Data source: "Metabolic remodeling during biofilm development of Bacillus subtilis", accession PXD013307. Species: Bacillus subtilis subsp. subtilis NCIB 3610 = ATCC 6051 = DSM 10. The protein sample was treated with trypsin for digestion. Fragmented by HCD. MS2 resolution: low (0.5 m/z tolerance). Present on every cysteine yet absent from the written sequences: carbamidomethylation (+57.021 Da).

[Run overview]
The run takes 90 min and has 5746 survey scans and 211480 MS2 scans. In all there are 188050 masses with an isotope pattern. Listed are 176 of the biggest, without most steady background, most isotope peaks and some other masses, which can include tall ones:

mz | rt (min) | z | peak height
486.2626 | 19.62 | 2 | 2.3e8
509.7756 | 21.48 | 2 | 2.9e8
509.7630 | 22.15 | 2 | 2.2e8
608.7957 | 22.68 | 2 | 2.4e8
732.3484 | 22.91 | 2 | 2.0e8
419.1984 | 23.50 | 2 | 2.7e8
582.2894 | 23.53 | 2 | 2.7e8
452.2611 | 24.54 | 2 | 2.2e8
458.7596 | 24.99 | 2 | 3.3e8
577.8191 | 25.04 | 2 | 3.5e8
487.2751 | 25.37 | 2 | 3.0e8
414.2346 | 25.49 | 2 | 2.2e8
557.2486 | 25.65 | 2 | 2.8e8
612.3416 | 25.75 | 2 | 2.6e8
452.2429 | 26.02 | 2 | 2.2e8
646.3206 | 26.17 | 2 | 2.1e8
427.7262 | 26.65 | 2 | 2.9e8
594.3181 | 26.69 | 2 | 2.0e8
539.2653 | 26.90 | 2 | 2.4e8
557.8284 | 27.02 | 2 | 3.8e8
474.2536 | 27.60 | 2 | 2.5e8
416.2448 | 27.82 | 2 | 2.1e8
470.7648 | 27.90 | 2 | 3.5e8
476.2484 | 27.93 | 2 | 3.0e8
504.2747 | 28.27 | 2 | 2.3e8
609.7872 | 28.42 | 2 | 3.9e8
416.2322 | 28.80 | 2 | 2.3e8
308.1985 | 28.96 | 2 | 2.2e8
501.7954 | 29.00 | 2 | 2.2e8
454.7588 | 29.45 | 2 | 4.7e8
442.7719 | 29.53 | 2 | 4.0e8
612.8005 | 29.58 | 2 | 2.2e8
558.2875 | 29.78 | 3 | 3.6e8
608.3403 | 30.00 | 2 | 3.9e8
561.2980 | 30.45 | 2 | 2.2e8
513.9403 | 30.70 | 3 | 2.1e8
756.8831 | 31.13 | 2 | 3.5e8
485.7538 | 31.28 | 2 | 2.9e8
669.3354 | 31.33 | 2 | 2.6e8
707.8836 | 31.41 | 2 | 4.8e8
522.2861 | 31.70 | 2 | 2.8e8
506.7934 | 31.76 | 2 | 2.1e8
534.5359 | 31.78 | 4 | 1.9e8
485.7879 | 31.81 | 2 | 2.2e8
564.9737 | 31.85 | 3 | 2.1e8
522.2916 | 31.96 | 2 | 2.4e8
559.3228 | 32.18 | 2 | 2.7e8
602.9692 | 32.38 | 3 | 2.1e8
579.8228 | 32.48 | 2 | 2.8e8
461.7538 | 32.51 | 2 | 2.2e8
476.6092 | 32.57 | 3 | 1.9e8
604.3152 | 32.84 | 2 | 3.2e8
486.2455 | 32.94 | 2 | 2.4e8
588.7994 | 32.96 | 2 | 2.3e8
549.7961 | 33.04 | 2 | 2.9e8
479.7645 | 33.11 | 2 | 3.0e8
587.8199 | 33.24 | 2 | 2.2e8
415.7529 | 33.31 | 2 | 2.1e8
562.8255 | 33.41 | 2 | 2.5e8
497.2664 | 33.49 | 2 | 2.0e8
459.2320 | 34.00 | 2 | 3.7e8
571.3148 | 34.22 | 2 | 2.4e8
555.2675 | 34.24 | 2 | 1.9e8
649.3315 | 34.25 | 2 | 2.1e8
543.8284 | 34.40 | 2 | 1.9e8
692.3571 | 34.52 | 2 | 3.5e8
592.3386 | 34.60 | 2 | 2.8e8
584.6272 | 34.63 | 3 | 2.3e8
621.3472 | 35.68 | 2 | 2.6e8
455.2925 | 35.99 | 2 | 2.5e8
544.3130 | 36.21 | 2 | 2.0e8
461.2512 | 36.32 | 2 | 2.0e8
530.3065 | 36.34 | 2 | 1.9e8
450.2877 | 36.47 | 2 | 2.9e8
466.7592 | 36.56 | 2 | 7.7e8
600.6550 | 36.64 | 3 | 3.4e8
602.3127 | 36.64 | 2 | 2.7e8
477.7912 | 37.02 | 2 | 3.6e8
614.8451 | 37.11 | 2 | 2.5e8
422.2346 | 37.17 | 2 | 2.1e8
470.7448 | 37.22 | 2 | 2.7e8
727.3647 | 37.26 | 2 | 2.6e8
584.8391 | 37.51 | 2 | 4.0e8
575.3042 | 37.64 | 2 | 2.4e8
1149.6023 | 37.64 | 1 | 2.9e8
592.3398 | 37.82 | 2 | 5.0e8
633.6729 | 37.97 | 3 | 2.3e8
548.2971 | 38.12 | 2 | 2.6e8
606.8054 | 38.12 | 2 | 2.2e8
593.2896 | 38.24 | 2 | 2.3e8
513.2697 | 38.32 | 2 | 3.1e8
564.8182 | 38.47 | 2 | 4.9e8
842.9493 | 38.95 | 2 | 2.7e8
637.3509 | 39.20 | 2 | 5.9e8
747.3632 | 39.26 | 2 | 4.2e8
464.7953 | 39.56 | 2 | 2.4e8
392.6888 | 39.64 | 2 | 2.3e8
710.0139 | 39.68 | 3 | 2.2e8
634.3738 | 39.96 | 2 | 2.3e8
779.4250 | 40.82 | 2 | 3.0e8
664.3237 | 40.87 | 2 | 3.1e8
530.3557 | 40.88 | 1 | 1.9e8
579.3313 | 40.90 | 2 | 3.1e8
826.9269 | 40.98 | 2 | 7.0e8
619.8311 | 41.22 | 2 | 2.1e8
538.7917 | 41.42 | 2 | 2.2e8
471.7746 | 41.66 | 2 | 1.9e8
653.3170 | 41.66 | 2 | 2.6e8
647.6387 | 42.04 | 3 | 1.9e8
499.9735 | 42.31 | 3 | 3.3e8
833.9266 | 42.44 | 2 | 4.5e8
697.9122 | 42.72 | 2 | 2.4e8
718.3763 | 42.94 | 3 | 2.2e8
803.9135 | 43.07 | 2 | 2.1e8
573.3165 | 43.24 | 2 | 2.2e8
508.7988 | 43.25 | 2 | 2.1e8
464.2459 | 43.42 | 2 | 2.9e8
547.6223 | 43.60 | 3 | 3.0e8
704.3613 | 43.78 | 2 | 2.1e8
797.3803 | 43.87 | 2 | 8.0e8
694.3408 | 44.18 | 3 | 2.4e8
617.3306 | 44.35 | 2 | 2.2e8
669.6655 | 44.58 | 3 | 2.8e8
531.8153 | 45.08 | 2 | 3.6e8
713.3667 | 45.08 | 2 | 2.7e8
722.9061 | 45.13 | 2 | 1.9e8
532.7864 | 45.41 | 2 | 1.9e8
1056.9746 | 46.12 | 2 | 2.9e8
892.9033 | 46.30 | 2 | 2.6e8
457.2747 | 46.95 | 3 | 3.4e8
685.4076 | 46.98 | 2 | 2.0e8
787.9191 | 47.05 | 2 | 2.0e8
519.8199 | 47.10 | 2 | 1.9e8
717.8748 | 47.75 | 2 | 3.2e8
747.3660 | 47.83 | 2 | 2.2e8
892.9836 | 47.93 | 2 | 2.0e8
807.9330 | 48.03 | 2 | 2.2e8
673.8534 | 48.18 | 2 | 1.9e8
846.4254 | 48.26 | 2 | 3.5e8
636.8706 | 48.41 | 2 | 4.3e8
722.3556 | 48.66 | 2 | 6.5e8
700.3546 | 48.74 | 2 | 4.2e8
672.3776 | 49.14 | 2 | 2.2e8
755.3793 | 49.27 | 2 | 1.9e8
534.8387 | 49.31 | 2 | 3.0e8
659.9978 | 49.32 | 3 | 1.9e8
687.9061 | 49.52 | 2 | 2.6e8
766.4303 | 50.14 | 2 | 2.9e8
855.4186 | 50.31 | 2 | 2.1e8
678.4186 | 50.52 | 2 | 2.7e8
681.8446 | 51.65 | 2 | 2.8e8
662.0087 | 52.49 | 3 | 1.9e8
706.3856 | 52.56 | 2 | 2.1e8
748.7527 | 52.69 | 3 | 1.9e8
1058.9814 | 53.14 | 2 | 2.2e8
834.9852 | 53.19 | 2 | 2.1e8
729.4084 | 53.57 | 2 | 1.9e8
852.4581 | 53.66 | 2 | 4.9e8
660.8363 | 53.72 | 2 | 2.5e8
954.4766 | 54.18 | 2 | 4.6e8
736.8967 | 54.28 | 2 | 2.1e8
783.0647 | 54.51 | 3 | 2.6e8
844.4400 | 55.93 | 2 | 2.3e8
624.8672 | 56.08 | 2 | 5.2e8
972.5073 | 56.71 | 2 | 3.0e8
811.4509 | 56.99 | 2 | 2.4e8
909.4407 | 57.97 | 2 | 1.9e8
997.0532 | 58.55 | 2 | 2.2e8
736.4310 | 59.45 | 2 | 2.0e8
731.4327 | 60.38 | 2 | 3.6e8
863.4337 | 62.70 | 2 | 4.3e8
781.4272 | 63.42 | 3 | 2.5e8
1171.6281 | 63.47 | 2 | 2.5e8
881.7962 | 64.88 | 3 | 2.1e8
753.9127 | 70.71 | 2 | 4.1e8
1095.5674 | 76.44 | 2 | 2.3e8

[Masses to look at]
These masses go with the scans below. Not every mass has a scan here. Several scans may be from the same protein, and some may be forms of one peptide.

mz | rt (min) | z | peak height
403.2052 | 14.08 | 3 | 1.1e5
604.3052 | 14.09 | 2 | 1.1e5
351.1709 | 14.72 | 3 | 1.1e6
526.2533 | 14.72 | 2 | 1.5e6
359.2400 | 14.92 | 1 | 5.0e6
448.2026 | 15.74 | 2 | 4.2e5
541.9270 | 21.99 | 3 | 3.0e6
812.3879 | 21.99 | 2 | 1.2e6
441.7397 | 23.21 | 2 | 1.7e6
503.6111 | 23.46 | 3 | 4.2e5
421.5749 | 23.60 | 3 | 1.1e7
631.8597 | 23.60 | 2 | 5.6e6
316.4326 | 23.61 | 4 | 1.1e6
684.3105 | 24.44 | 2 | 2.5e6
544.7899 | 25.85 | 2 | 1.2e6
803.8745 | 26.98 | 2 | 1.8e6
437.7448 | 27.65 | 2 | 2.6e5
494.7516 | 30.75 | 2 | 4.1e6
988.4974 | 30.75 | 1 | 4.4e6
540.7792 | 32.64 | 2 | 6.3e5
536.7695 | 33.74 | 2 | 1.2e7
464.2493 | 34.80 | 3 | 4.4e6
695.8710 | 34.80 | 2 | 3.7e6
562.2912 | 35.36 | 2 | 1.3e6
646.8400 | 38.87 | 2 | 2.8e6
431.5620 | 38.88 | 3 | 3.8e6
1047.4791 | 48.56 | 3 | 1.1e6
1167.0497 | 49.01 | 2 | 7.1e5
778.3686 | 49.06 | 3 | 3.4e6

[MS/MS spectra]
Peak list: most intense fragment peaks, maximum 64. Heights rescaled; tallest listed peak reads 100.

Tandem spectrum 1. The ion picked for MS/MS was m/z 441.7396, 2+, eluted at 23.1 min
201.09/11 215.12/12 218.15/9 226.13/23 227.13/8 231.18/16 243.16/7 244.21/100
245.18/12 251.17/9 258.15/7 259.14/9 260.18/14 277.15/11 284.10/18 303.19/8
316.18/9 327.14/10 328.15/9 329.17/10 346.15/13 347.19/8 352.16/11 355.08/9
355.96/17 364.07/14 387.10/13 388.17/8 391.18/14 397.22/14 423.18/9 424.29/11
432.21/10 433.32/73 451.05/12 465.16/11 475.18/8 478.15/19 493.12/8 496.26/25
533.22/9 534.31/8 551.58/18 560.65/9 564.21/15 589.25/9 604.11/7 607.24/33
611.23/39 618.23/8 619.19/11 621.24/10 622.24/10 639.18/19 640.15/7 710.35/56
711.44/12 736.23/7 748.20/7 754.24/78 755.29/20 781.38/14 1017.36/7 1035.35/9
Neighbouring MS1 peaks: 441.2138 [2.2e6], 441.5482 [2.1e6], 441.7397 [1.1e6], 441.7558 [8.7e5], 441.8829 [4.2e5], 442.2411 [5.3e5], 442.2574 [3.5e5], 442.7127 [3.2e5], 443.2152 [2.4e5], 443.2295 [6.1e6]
Assigned peaks: y2 (244.21), y6 (754.24), a5 (611.23), y5 (607.24), y2-H2O (226.13), y6 13C (755.29), b5 (639.18), y4 (478.15), y3 (391.18), b3-H2O (387.10), b5-NH3 (622.24), b5-H2O (621.24), y5-H2O (589.25), b2-NH3 (259.14), b4-NH3 (475.18), b2-H2O (258.15), b5 13C (640.15)
Assignment: KFESFPK
Posterior probability: 0.99
Other possibilities: none close

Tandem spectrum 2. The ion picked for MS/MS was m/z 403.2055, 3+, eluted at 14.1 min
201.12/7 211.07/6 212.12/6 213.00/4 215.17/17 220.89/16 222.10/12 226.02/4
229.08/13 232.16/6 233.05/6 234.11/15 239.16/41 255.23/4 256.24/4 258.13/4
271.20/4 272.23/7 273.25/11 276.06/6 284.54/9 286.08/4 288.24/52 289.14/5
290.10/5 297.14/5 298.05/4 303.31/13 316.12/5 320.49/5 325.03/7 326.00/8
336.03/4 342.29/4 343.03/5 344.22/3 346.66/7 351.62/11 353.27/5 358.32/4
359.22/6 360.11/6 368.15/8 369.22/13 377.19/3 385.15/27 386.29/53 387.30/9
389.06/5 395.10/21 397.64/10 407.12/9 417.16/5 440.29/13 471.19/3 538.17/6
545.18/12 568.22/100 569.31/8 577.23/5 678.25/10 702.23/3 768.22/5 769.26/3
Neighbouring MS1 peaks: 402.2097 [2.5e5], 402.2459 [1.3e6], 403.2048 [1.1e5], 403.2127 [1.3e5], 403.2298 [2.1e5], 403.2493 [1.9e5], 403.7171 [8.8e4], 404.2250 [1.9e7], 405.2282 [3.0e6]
Assigned peaks: b6 2+ (385.15), y3 2+ (220.89), y3 (440.29), y2 (303.31), b3 (407.12), b4 (538.17), b6 (768.22)
Assignment: RYSMTEHKR
Posterior probability: 0.90
Other possibilities: none close

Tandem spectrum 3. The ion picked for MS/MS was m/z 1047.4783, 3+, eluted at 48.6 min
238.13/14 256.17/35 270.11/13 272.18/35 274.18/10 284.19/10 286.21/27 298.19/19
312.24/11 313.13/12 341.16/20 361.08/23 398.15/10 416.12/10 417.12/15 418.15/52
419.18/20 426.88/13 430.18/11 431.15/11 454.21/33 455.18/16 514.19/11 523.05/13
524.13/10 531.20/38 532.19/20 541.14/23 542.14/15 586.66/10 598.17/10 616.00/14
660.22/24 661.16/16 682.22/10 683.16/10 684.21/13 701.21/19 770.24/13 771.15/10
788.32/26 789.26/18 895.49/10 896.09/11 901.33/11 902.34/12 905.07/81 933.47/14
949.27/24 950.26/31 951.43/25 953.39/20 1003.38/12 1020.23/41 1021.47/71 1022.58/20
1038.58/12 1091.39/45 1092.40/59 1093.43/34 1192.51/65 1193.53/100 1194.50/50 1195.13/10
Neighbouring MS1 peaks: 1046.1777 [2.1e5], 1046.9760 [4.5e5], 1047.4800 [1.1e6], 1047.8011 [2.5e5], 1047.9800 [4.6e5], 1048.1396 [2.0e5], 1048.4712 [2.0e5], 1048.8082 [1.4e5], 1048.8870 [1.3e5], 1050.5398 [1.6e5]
Assigned peaks: -
Assignment: unidentified

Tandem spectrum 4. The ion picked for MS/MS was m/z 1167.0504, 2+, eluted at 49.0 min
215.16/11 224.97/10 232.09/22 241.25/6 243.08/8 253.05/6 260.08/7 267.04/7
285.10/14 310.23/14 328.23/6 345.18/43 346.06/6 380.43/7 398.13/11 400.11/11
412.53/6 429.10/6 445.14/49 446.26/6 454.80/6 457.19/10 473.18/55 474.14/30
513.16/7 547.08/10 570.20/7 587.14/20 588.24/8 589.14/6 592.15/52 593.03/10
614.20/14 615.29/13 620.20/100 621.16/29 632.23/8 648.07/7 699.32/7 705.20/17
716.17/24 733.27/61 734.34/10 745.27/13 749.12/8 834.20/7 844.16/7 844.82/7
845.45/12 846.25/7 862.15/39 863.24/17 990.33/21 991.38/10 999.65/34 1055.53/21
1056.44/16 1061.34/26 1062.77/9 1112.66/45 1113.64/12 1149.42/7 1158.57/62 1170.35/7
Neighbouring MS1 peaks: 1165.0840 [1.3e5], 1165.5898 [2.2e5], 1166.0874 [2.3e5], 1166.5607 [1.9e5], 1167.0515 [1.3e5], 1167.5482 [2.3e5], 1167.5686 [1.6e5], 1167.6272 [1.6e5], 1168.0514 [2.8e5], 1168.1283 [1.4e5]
Assigned peaks: b5 (620.20), b6 (733.27), b4 (473.18), a5 (592.15), a4 (445.14), y10 (1112.66), y3 (345.18), b7 (862.15), y17 2+ (999.65), b5 13C (621.16), b9 (1061.34), y6 (716.17), y2 (232.09), y9 (1055.53), b8 (990.33), y5 (587.14), b7 13C (863.24), a6 (705.20), y9 13C (1056.44), y7 (845.45), y10 13C (1113.64), y2-NH3 (215.16), b8 13C (991.38), b6 13C (734.34), y4-NH3 (457.19), y5 13C (588.24), a7 (834.20), b7-H2O (844.16), y6-NH3 (699.32), y5-NH3 (570.20), y3-NH3 (328.23)
Assignment: YGDHFIEQACGPLEEIELGR
Posterior probability: 0.99
Other possibilities: none close

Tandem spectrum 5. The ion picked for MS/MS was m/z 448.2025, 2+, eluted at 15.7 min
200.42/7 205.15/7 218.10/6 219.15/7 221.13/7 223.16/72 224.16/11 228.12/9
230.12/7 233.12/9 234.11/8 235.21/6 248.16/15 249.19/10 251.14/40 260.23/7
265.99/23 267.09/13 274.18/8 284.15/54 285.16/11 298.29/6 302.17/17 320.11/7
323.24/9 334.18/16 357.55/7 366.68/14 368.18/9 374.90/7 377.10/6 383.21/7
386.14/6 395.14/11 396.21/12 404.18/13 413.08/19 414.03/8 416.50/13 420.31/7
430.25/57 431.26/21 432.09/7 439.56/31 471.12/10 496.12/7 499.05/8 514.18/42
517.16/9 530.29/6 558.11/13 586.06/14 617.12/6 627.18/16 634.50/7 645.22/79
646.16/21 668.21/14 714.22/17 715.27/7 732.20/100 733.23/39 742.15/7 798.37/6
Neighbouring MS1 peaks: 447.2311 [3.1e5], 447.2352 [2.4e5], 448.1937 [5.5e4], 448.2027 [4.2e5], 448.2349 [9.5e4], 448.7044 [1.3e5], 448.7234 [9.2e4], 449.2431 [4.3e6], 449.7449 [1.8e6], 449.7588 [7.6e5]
Assigned peaks: y6 (732.20), y5 (645.22), a2 (223.16), y2 (284.15), y4 (514.18), b2 (251.14), y6 13C (733.23), precursor-H2O 2+ (439.56), y5 13C (646.16), y3 (413.08), y6-H2O (714.22), y5-H2O (627.18), y6 2+ (366.68), y3-NH3 (396.21), y3-H2O (395.14), b2-H2O (233.12), y5 2+ (323.24), y3 13C (414.03), y4-H2O (496.12)
Assignment: YSMTEHK
Posterior probability: 0.99
Other possibilities: none close

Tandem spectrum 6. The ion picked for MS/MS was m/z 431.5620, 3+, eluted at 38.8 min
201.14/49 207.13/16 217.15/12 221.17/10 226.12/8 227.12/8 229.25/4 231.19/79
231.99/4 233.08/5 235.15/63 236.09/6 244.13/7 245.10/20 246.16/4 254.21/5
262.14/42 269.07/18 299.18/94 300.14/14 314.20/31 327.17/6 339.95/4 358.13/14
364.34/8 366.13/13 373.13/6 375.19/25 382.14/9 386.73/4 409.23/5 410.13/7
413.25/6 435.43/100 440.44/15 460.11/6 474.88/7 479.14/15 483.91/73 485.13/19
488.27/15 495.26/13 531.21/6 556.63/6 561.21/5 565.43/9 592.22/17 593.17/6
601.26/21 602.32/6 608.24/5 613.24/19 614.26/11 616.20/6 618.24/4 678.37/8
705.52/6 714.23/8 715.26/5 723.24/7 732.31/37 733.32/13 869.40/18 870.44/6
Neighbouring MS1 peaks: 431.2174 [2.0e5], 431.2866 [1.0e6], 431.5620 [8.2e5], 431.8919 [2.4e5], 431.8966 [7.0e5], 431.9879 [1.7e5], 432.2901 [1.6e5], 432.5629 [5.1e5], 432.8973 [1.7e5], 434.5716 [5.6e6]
Assigned peaks: y7 2+ (435.43), a2 (299.18), y8 2+ (483.91), y2 (262.14), y6 (732.31), y3 (375.19), y5 (601.26), y2-NH3 or y4 2+ (245.10), y7 (869.40), y4 (488.27), y6 13C (733.32), y9 2+ (565.43), y2-H2O (244.13), y5 13C (602.32), y7 13C (870.44), b2 (327.17), b4 (561.21)
Assignment: YYPHMLIIDK
Posterior probability: 0.99
Other possibilities: none close

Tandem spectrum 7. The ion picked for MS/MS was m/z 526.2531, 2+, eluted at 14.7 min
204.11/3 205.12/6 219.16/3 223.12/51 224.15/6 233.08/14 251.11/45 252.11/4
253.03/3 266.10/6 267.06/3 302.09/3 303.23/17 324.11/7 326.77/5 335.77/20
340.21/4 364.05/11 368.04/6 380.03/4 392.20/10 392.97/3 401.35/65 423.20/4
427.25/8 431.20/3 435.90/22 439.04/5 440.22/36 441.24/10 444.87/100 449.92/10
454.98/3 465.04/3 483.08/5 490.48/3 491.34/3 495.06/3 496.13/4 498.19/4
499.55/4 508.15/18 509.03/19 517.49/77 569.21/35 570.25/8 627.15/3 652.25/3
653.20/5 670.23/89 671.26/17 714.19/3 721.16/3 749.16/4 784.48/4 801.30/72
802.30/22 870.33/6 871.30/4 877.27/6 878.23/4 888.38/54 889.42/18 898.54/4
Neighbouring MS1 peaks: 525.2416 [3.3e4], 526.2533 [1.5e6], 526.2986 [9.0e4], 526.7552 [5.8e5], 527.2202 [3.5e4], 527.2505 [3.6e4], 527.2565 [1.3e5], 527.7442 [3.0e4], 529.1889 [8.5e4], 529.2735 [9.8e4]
Relative to scan 5, this peptide measures about 156.10 Da heavier. Shared peaks include that scan's b2. Moved by the same mass, divided by the ion's charge: that scan's y2 to 440.22 (y3 here), y3 to 569.21 (y4 here), y4 to 670.23 (y5 here), y5 to 801.30 (y6 here), y5 2+ to 401.35 (y6 2+ here).
Assigned peaks: y7 2+ (444.87), y5 (670.23), precursor-H2O 2+ (517.49), y6 (801.30), y6 2+ (401.35), y7 (888.38), a2 (223.12), b2 (251.11), y3 (440.22), y4 (569.21), y6 13C (802.30), y7-H2O 2+ (435.90), y5 2+ (335.77), y7 13C (889.42), y2 (303.23), y5 13C (671.26), b2-H2O (233.08), b3-H2O (364.05), y6-H2O 2+ (392.20), y3 13C (441.24), y4 13C (570.25), y7-H2O (870.33), b7 (877.27), b4 (483.08), y3-NH3 (423.20), b7 13C (878.23), b6 (749.16), y5-H2O (652.25), b4-H2O (465.04)
Assignment: YSMTEHKR
Posterior probability: 0.99
Other possibilities: none close

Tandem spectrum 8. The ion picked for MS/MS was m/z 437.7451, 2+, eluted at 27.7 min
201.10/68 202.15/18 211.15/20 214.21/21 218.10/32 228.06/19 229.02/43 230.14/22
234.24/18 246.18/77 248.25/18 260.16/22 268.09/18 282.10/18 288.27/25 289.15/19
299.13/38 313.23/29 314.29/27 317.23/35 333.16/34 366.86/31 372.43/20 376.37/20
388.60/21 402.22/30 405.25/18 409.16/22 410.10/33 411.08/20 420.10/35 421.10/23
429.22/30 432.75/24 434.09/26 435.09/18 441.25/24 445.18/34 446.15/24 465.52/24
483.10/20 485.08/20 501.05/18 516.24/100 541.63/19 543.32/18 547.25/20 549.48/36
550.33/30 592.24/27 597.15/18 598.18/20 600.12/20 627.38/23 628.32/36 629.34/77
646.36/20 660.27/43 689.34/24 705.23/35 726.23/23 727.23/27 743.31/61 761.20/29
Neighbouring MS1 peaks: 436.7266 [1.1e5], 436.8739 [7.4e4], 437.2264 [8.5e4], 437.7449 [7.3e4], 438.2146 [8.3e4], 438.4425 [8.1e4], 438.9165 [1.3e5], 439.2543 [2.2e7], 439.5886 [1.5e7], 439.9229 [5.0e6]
Assigned peaks: y5 (516.24), y6 (629.34), b2 (246.18), y7 (743.31), b2-NH3 (229.02), y3-H2O (299.13), y3 (317.23), y4 (445.18), y2 (218.10), b2-H2O (228.06)
Assignment: MNIAQVAK
Posterior probability: 0.90
Other possibilities: none close

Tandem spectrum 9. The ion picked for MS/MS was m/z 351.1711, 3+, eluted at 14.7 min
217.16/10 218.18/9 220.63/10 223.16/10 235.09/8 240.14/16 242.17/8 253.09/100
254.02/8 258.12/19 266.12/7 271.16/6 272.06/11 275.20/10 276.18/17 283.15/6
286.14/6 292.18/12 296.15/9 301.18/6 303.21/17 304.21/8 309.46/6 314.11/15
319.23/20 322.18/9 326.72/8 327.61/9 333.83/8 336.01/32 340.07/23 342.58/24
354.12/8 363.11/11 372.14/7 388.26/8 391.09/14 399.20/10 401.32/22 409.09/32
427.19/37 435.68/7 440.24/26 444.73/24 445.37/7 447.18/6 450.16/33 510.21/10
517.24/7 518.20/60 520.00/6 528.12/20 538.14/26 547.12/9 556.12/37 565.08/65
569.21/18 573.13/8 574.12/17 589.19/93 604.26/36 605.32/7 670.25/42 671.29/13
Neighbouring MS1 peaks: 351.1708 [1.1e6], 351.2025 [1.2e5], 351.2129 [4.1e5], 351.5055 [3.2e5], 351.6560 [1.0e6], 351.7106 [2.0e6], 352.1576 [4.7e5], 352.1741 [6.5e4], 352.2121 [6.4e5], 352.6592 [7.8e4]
The same neutral mass as scan 7, in a different charge state and at about the same time. Recurring here: that scan's y2, y3, y4, y5, y5 2+, y6 2+ and y7 2+.
Assigned peaks: y5 (670.25), y5 2+ (336.01), y3 (440.24), y7 2+ (444.73), y6 2+ (401.32), y4 (569.21), y2 (303.21), y5 13C (671.29), b4 2+ (242.17), a3 (354.12), y2-NH3 (286.14)
Assignment: YSMTEHKR
Posterior probability: 0.99
Other possibilities: none close

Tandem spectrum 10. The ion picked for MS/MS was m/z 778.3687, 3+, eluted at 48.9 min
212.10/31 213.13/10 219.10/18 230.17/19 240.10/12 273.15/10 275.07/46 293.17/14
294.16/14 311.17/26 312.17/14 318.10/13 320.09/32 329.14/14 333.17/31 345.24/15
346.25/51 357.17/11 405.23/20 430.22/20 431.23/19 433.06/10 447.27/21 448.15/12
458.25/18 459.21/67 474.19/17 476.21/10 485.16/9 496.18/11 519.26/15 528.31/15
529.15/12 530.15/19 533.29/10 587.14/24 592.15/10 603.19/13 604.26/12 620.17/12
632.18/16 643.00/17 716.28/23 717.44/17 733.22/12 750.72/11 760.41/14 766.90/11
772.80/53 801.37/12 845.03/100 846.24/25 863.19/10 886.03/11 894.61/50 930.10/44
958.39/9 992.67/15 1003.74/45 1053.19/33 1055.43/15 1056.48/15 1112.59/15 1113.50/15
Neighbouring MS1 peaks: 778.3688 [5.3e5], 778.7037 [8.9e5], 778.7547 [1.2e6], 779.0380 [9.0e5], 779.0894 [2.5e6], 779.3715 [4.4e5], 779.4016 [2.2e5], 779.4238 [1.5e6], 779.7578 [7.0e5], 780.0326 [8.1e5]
Same neutral mass as scan 4, in a different charge state and at about the same time. Recurring here: scan 4's b5, b6, y3, y5, y6, y7, y9 and y10.
Assigned peaks: y7 (845.03), b16 2+ (930.10), y5 (587.14), y6 (716.28), y4 (474.19), y10 (1112.59), y9 (1055.43), y3 (345.24), y9 2+ (528.31), b6 (733.22), b5 (620.17), y8 (958.39)
Assignment: YGDHFIEQACGPLEEIELGR
Posterior probability: 0.99
Other possibilities: none close

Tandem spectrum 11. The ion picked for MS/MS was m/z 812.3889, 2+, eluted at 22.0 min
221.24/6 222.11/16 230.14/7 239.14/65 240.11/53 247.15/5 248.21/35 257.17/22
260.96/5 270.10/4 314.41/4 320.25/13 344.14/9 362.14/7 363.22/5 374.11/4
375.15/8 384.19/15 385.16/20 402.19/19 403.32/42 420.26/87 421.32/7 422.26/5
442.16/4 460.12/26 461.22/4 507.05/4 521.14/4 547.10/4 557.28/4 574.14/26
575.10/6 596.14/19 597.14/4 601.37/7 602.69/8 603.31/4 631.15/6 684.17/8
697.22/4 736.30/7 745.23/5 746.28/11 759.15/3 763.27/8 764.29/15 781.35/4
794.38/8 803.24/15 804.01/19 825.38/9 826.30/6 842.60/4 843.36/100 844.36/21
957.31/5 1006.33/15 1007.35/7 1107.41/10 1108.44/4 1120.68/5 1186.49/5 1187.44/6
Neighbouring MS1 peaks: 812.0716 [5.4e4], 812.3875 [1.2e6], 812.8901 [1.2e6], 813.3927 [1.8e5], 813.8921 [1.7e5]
Assigned peaks: y8 (843.36), b3 (420.26), b2-H2O (239.14), b3-NH3 (403.32), y2 (248.21), y4 (460.12), y5 (574.14), b2 (257.17), y8 13C (844.36), b3-H2O (402.19), b6-NH3 (764.29), y9 (1006.33), precursor-H2O 2+ (803.24), y7 (746.28), y10 (1107.41), y8-H2O (825.38), b6-H2O (763.27), y11 2+ (602.69), b3 13C (421.32), y2-H2O (230.14), b5-NH3 (601.37), y9 13C (1007.35), y11-NH3 (1187.44), y5 13C (575.10), y11-H2O (1186.49), y5-NH3 (557.28), y4-H2O (442.16), y4 13C (461.22), b6 (781.35), y10 13C (1108.44)
Assignment: QKYPTYPGDNPDTK
Posterior probability: 0.99
Other possibilities: none close

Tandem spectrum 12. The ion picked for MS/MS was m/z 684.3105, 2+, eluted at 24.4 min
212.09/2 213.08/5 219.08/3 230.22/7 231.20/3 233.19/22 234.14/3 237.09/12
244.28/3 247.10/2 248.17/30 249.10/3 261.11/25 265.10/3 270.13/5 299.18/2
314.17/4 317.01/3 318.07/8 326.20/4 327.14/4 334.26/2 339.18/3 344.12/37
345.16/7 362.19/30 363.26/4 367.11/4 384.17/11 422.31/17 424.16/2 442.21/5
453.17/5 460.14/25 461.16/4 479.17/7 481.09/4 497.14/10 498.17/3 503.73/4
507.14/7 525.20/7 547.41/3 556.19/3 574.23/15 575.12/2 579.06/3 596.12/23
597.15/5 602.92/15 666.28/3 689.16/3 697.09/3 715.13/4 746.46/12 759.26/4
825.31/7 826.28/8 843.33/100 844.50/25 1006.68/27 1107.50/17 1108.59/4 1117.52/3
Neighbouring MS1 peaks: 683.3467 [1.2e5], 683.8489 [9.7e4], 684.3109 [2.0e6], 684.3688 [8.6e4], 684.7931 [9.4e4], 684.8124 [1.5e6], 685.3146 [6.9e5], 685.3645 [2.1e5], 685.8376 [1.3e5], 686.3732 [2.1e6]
Against scan 11, this peptide measures about 256.16 Da lighter. Recurring here: that scan's y2, y4, y5, y7, y8, y10 and y11 2+. Moved by the same mass: scan 11's b6 to 525.20 (b4 here).
Assigned peaks: y8 (843.33), b3-H2O (344.12), b3 (362.19), y2 (248.17), y4 (460.14), b2 (261.11), y8 13C (844.50), a2 (233.19), y8 2+ (422.31), y10 (1107.50), y5 (574.23), y11 2+ (602.92), y7 (746.46), a4 (497.14), y8-NH3 (826.28), y8-H2O (825.31), b4-H2O (507.14), b4 (525.20), y2-H2O (230.22), y4-H2O (442.21), y10 13C (1108.59), y4 13C (461.16), y9 2+ (503.73), y5-H2O (556.19), a3 (334.26), y5 13C (575.12)
Assignment: YPTYPGDNPDTK
Posterior probability: 0.99
Other possibilities: none close

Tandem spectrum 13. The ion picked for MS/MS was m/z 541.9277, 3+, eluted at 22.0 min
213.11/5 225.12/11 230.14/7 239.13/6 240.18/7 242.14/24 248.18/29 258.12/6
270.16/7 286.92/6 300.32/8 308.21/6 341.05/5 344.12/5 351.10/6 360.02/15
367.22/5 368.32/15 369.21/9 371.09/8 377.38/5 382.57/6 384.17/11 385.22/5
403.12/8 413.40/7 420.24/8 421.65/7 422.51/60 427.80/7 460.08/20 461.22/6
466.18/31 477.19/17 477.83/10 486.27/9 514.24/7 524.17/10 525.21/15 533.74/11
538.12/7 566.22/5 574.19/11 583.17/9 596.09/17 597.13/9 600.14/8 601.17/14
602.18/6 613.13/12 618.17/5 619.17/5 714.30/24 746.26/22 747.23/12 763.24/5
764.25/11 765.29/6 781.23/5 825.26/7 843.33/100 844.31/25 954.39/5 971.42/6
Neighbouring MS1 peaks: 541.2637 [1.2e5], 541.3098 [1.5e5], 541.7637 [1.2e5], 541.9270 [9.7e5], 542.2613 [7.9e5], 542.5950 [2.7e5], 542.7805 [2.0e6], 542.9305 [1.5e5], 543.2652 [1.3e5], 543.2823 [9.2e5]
The same neutral mass as scan 11, at another charge and at about the same time. Shared peaks include scan 11's b3, y2, y4, y5, y7 and y8.
Assigned peaks: y8 (843.33), y8 2+ (422.51), y2 (248.18), y8 13C (844.31), y7 (746.26), y4 (460.08), b5-NH3 (601.17), y7 13C (747.23), y5 (574.19), b6-NH3 (764.25), b10 2+ (583.17), b3 (420.24), b3-NH3 (403.12), y2-H2O (230.14), y4 13C (461.22), b5-NH3 13C (602.18), b6-NH3 13C (765.29), b2-H2O (239.13), b5 (618.17)
Assignment: QKYPTYPGDNPDTK
Posterior probability: 0.99
Other possibilities: none close

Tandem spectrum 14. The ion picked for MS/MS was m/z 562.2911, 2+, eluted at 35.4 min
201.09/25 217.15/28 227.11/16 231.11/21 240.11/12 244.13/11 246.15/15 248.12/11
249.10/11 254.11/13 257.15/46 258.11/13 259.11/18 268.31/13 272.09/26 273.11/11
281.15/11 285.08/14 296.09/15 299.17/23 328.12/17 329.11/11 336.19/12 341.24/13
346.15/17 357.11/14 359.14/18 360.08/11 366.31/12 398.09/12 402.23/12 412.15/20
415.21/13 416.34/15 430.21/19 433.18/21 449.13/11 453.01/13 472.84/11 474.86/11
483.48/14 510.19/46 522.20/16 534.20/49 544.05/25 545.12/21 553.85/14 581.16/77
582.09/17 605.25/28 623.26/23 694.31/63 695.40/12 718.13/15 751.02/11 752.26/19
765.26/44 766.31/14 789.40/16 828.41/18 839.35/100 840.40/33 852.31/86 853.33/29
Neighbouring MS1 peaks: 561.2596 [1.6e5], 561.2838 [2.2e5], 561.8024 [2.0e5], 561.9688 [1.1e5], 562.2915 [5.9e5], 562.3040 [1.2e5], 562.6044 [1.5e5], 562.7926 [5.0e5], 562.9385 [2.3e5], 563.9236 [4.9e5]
Assigned peaks: y8 (852.31), y5 (581.16), y6 (694.31), y4 (510.19), y7 (765.26), y8 13C (853.33), b3 (272.09), b5-H2O (412.15), b5 (430.21), b4 (359.14), y5 13C (582.09), y7 13C (766.31), b3-H2O (254.11), y3 (453.01), y6 13C (695.40), a3 (244.13)
Assignment: TGLSALAGYDR
Posterior probability: 0.99
Other possibilities: none close

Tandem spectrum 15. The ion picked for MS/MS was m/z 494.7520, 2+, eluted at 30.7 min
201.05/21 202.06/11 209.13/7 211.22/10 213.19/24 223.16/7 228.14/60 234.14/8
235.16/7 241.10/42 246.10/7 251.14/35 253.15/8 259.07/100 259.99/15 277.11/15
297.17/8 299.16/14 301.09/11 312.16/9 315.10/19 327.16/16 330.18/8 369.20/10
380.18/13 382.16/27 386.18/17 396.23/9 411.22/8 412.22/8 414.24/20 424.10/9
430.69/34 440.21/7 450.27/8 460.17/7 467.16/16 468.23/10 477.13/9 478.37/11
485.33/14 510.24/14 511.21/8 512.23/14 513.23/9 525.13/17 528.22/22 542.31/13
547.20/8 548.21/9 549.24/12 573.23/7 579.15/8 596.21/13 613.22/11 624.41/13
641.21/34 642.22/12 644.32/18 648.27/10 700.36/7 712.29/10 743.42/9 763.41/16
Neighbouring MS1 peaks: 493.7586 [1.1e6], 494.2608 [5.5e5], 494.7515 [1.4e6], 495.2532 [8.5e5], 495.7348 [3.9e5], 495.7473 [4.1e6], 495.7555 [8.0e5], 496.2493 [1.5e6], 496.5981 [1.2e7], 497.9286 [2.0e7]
Assigned peaks: y2-H2O (259.07), b2 (228.14), b6 (641.21), b5 (528.22), b4 (414.24), y6-H2O (644.32), b3 (327.16), y2 (277.11), b5-H2O (510.24), a3 (299.16), b6 13C (642.22), b7 (712.29), b4-H2O (396.23), y3-H2O (330.18)
Assignment: VQVSNLAEE
Posterior probability: 0.99
Other possibilities: none close

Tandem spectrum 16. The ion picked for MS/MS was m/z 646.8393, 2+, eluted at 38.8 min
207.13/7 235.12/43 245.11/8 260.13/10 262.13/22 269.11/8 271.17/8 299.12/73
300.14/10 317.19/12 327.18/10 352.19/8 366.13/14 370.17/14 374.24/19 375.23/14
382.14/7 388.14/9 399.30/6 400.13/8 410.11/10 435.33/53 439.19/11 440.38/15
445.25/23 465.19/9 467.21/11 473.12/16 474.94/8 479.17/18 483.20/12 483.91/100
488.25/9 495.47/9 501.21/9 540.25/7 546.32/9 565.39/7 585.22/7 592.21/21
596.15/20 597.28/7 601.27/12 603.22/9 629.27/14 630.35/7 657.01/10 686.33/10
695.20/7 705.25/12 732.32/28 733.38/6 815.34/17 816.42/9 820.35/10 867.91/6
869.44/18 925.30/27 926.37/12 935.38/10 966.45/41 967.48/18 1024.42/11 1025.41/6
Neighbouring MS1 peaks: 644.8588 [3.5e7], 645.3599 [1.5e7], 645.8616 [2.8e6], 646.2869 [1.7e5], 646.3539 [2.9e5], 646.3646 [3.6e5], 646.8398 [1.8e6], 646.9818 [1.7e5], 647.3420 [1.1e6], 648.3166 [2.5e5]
The same neutral mass as scan 6, in a different charge state and at about the same time. Recurring here: that scan's y2, y4, y5, y6, y7, y7 2+, y8 2+ and y9 2+.
Assigned peaks: y8 2+ (483.91), a2 (299.12), y7 2+ (435.33), y8 (966.45), y6 (732.32), y2 (262.13), y8 13C (967.48), y7 (869.44), y5 (601.27), b2 (327.18), y4 (488.25), y2-NH3 (245.11), y9 2+ (565.39), y6 13C (733.38)
Assignment: YYPHMLIIDK
Posterior probability: 0.99
Other possibilities: none close

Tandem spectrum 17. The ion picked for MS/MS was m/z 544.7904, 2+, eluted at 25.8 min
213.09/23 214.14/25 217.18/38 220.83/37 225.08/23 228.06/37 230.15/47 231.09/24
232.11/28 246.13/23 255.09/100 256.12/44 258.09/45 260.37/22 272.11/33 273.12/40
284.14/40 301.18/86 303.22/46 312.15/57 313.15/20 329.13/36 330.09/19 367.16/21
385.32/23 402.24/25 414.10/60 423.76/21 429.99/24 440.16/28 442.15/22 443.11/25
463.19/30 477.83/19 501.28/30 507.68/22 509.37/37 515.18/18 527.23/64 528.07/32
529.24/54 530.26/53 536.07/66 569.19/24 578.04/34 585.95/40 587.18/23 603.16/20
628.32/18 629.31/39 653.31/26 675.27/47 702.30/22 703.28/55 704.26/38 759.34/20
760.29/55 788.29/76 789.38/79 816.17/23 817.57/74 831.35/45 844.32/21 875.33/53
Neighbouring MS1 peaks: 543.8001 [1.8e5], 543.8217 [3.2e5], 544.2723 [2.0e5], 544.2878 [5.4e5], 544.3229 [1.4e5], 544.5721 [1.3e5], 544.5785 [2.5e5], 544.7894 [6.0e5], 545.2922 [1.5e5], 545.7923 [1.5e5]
Assigned peaks: -
Assignment: unknown

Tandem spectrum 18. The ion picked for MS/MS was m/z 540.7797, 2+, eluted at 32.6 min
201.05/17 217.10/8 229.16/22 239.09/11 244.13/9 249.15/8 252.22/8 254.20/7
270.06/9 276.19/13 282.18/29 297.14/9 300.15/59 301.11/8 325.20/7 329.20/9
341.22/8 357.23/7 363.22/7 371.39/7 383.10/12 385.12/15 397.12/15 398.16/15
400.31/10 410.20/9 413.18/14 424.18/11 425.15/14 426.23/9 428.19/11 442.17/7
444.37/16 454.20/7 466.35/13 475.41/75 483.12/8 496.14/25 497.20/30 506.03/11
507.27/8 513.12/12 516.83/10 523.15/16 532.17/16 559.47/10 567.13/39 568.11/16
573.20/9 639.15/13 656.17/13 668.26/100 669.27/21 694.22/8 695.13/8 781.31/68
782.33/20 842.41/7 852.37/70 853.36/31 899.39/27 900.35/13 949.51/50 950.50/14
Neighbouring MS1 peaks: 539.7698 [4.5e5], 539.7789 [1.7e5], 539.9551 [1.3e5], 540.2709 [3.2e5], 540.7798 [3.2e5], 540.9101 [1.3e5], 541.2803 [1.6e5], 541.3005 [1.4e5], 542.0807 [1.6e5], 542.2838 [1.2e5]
Assigned peaks: y6 (668.26), y9 2+ (475.41), y8 (852.37), y7 (781.31), b3 (300.15), y9 (949.51), y5 (567.13), y8 13C (853.36), y4 (496.14), b2 (229.16), y6 13C (669.27), y7 13C (782.33), a2 (201.05), y5 13C (568.11), a4 (385.12), y3 (425.15), b4 (413.18), y9 13C (950.50)
Assignment: MPALTAASYR
Posterior probability: 0.99
Other possibilities: none close

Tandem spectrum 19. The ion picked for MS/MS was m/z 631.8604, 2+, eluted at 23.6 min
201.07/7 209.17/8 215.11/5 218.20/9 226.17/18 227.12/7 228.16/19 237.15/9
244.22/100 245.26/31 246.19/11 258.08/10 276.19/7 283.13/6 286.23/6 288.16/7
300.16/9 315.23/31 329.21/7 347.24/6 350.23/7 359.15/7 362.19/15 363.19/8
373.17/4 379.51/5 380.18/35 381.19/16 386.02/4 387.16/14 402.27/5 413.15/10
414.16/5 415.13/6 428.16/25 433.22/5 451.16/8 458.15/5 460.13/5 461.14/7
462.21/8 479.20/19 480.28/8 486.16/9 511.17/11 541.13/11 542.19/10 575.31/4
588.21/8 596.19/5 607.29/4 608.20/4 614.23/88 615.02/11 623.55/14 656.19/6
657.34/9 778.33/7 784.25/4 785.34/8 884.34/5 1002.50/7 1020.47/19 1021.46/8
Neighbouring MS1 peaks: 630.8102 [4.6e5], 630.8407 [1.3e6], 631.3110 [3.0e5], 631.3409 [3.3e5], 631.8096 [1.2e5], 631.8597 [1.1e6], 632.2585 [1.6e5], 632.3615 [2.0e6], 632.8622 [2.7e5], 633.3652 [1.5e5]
Assigned peaks: y2 (244.22), b3 (380.18), b4 (479.20), y9 (1020.47), y2-H2O (226.17), b3-H2O (362.19), a4 (451.16), y9 13C (1021.46), b4 13C (480.28), b4-H2O (461.14), y3 (359.15), y6 (656.19), a2 (215.11), b5 (607.29)
Assignment: ELHVKPSIDPK
Posterior probability: 0.99
Other possibilities: none close

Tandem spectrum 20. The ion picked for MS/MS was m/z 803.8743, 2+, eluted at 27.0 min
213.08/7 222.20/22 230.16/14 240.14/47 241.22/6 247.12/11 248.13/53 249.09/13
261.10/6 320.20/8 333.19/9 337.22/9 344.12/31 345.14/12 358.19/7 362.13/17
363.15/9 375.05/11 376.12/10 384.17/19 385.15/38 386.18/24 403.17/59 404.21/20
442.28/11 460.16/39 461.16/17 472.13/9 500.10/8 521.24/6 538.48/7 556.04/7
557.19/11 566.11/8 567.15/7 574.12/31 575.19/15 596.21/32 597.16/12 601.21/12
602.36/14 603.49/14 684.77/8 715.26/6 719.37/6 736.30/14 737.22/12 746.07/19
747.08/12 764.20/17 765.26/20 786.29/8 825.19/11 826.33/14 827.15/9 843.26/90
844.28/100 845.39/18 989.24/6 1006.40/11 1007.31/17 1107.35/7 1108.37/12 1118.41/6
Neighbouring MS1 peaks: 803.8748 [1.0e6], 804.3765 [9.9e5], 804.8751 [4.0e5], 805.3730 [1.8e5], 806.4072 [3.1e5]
Against scan 13, this peptide measures about 17.03 Da lighter. Shared peaks include scan 13's y2, y4, y5 and y8. Shifted by that mass: that scan's b3 to 403.17, b5 to 601.21.
Assigned peaks: b7-NH3 (844.28), y8 (843.26), b3 (403.17), y2 (248.13), b2 (240.14), y4 (460.16), b3-H2O (385.15), y5 (574.12), b3 13C (404.21), y7 or b6-H2O (746.07), b7-NH3 13C (845.39), b6 (764.20), y4 13C (461.16), y5 13C (575.19), a6 (736.30), y8-NH3 (826.33), b5 (601.21), y9 (1006.40), y5-NH3 (557.19), a3 (375.05), y8-H2O (825.19), a4 (472.13), y8-NH3 13C (827.15), b4 (500.10), y10 (1107.35), y5-H2O (556.04), y9-NH3 (989.24)
Assignment: [Gln->pyro-Glu]-QKYPTYPGDNPDTK
Posterior probability: 0.99
Other possibilities: none close

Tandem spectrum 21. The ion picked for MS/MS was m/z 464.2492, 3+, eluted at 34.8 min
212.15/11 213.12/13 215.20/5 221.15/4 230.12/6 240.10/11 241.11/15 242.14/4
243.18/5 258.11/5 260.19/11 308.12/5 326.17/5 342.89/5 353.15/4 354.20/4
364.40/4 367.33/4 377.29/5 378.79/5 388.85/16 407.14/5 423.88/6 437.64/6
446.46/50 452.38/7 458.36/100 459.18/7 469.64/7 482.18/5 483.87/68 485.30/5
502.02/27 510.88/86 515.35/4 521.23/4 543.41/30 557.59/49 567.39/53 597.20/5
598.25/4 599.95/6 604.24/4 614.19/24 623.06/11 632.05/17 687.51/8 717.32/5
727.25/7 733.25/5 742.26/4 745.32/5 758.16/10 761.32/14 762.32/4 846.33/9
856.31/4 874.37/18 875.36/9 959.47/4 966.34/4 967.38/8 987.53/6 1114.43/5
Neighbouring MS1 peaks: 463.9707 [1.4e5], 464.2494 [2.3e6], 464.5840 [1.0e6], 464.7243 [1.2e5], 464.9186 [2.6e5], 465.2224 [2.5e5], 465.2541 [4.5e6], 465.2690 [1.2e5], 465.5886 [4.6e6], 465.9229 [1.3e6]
Assigned peaks: precursor-H2O 3+ (458.36), y8 2+ (510.88), b8-H2O 2+ (483.87), y9 2+ (567.39), y7 2+ (446.46), y8-H2O 2+ (502.02), b10-H2O 2+ or b10-NH3 2+ (614.19), y10 2+ (632.05), y6 2+ (388.85), b2-NH3 (241.11), b2-H2O (240.10), b10 2+ or y10-H2O 2+ (623.06), y2 (260.19), a2 (230.12), b5 2+ (308.12), b4-H2O (482.18), y2-NH3 (243.18), y3 (407.14), b2 (258.11), y4 (521.23), b3-H2O (353.15)
Assignment: QEIEDRVNFLK
Posterior probability: 0.99
Other possibilities: none close

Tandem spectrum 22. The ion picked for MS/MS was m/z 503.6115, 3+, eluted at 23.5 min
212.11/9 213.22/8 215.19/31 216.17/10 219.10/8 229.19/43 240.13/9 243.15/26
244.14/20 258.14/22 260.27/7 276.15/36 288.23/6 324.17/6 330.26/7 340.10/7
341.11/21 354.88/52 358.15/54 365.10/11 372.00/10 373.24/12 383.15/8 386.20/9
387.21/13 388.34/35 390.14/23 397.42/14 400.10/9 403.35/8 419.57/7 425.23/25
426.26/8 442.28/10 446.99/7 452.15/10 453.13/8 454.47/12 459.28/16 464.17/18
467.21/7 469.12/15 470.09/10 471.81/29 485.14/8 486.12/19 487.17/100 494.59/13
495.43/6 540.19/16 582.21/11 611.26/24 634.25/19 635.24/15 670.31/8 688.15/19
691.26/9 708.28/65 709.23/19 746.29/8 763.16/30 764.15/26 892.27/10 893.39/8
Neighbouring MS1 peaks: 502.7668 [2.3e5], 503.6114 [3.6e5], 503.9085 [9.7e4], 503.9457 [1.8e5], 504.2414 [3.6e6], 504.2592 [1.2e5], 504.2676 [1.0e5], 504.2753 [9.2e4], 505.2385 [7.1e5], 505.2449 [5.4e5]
Assigned peaks: y6 (708.28), y6 2+ (354.88), y3 (425.23), y5 (611.26), y12 2+ (634.25), y6 13C (709.23), y4 (540.19), y6-NH3 or y13 2+ (691.26), b10 2+ (485.14), y3 13C (426.26), b7-H2O (670.31), y2 (288.23)
Assignment: KINSASSLPADHLR
Posterior probability: 0.99
Other possibilities: none close

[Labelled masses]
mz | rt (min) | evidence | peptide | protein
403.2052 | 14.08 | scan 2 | RYSMTEHKR | nadE
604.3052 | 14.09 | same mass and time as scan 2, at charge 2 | RYSMTEHKR | nadE
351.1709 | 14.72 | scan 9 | YSMTEHKR | nadE
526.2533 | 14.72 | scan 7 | YSMTEHKR | nadE
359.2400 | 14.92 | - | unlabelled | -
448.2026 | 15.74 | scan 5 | YSMTEHK | nadE
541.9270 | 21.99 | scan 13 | QKYPTYPGDNPDTK | zpbU
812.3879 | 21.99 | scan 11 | QKYPTYPGDNPDTK | zpbU
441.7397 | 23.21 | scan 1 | KFESFPK | zpbU
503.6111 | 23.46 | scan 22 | KINSASSLPADHLR | mmgD
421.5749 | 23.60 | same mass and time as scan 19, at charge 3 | ELHVKPSIDPK | nadE
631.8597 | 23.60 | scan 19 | ELHVKPSIDPK | nadE
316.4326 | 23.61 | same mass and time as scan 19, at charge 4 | ELHVKPSIDPK | nadE
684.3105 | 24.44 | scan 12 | YPTYPGDNPDTK | zpbU
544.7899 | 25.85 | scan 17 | unlabelled | -
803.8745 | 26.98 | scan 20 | [Gln->pyro-Glu]-QKYPTYPGDNPDTK | zpbU
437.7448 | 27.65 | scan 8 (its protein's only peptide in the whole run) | MNIAQVAK | adhR (rests on one peptide)
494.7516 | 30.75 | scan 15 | VQVSNLAEE | zpbU
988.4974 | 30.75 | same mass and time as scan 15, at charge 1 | VQVSNLAEE | zpbU
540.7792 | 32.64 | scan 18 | MPALTAASYR | mmgD
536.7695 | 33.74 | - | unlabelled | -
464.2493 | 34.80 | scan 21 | QEIEDRVNFLK | nadE
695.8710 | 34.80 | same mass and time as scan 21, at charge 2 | QEIEDRVNFLK | nadE
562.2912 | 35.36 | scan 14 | TGLSALAGYDR | mmgD
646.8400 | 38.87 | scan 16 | YYPHMLIIDK | zpbU
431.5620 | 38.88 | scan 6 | YYPHMLIIDK | zpbU
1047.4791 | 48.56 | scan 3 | unlabelled | -
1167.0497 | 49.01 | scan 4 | YGDHFIEQACGPLEEIELGR | zpbU
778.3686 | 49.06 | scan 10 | YGDHFIEQACGPLEEIELGR | zpbU

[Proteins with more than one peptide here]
- Scans 1, 4, 6, 10, 11, 12, 13, 15, 16 and 20: 6 peptides of Uncharacterized protein (zpbU, S5DQ55). These scans cover residues 10-16, 31-60, 73-86 and 103-111 of its 111 residues.
- Scans 2, 5, 7, 9, 19 and 21: 5 peptides of NH(3)-dependent NAD(+) synthetase (nadE, P08164). These scans cover residues 10-31 and 252-260 of its 272 residues.
- Scans 14, 18 and 22: 3 peptides of Citrate/2-methylcitrate synthase (mmgD, P45858). These scans cover residues 71-84, 101-111 and 132-141 of its 372 residues.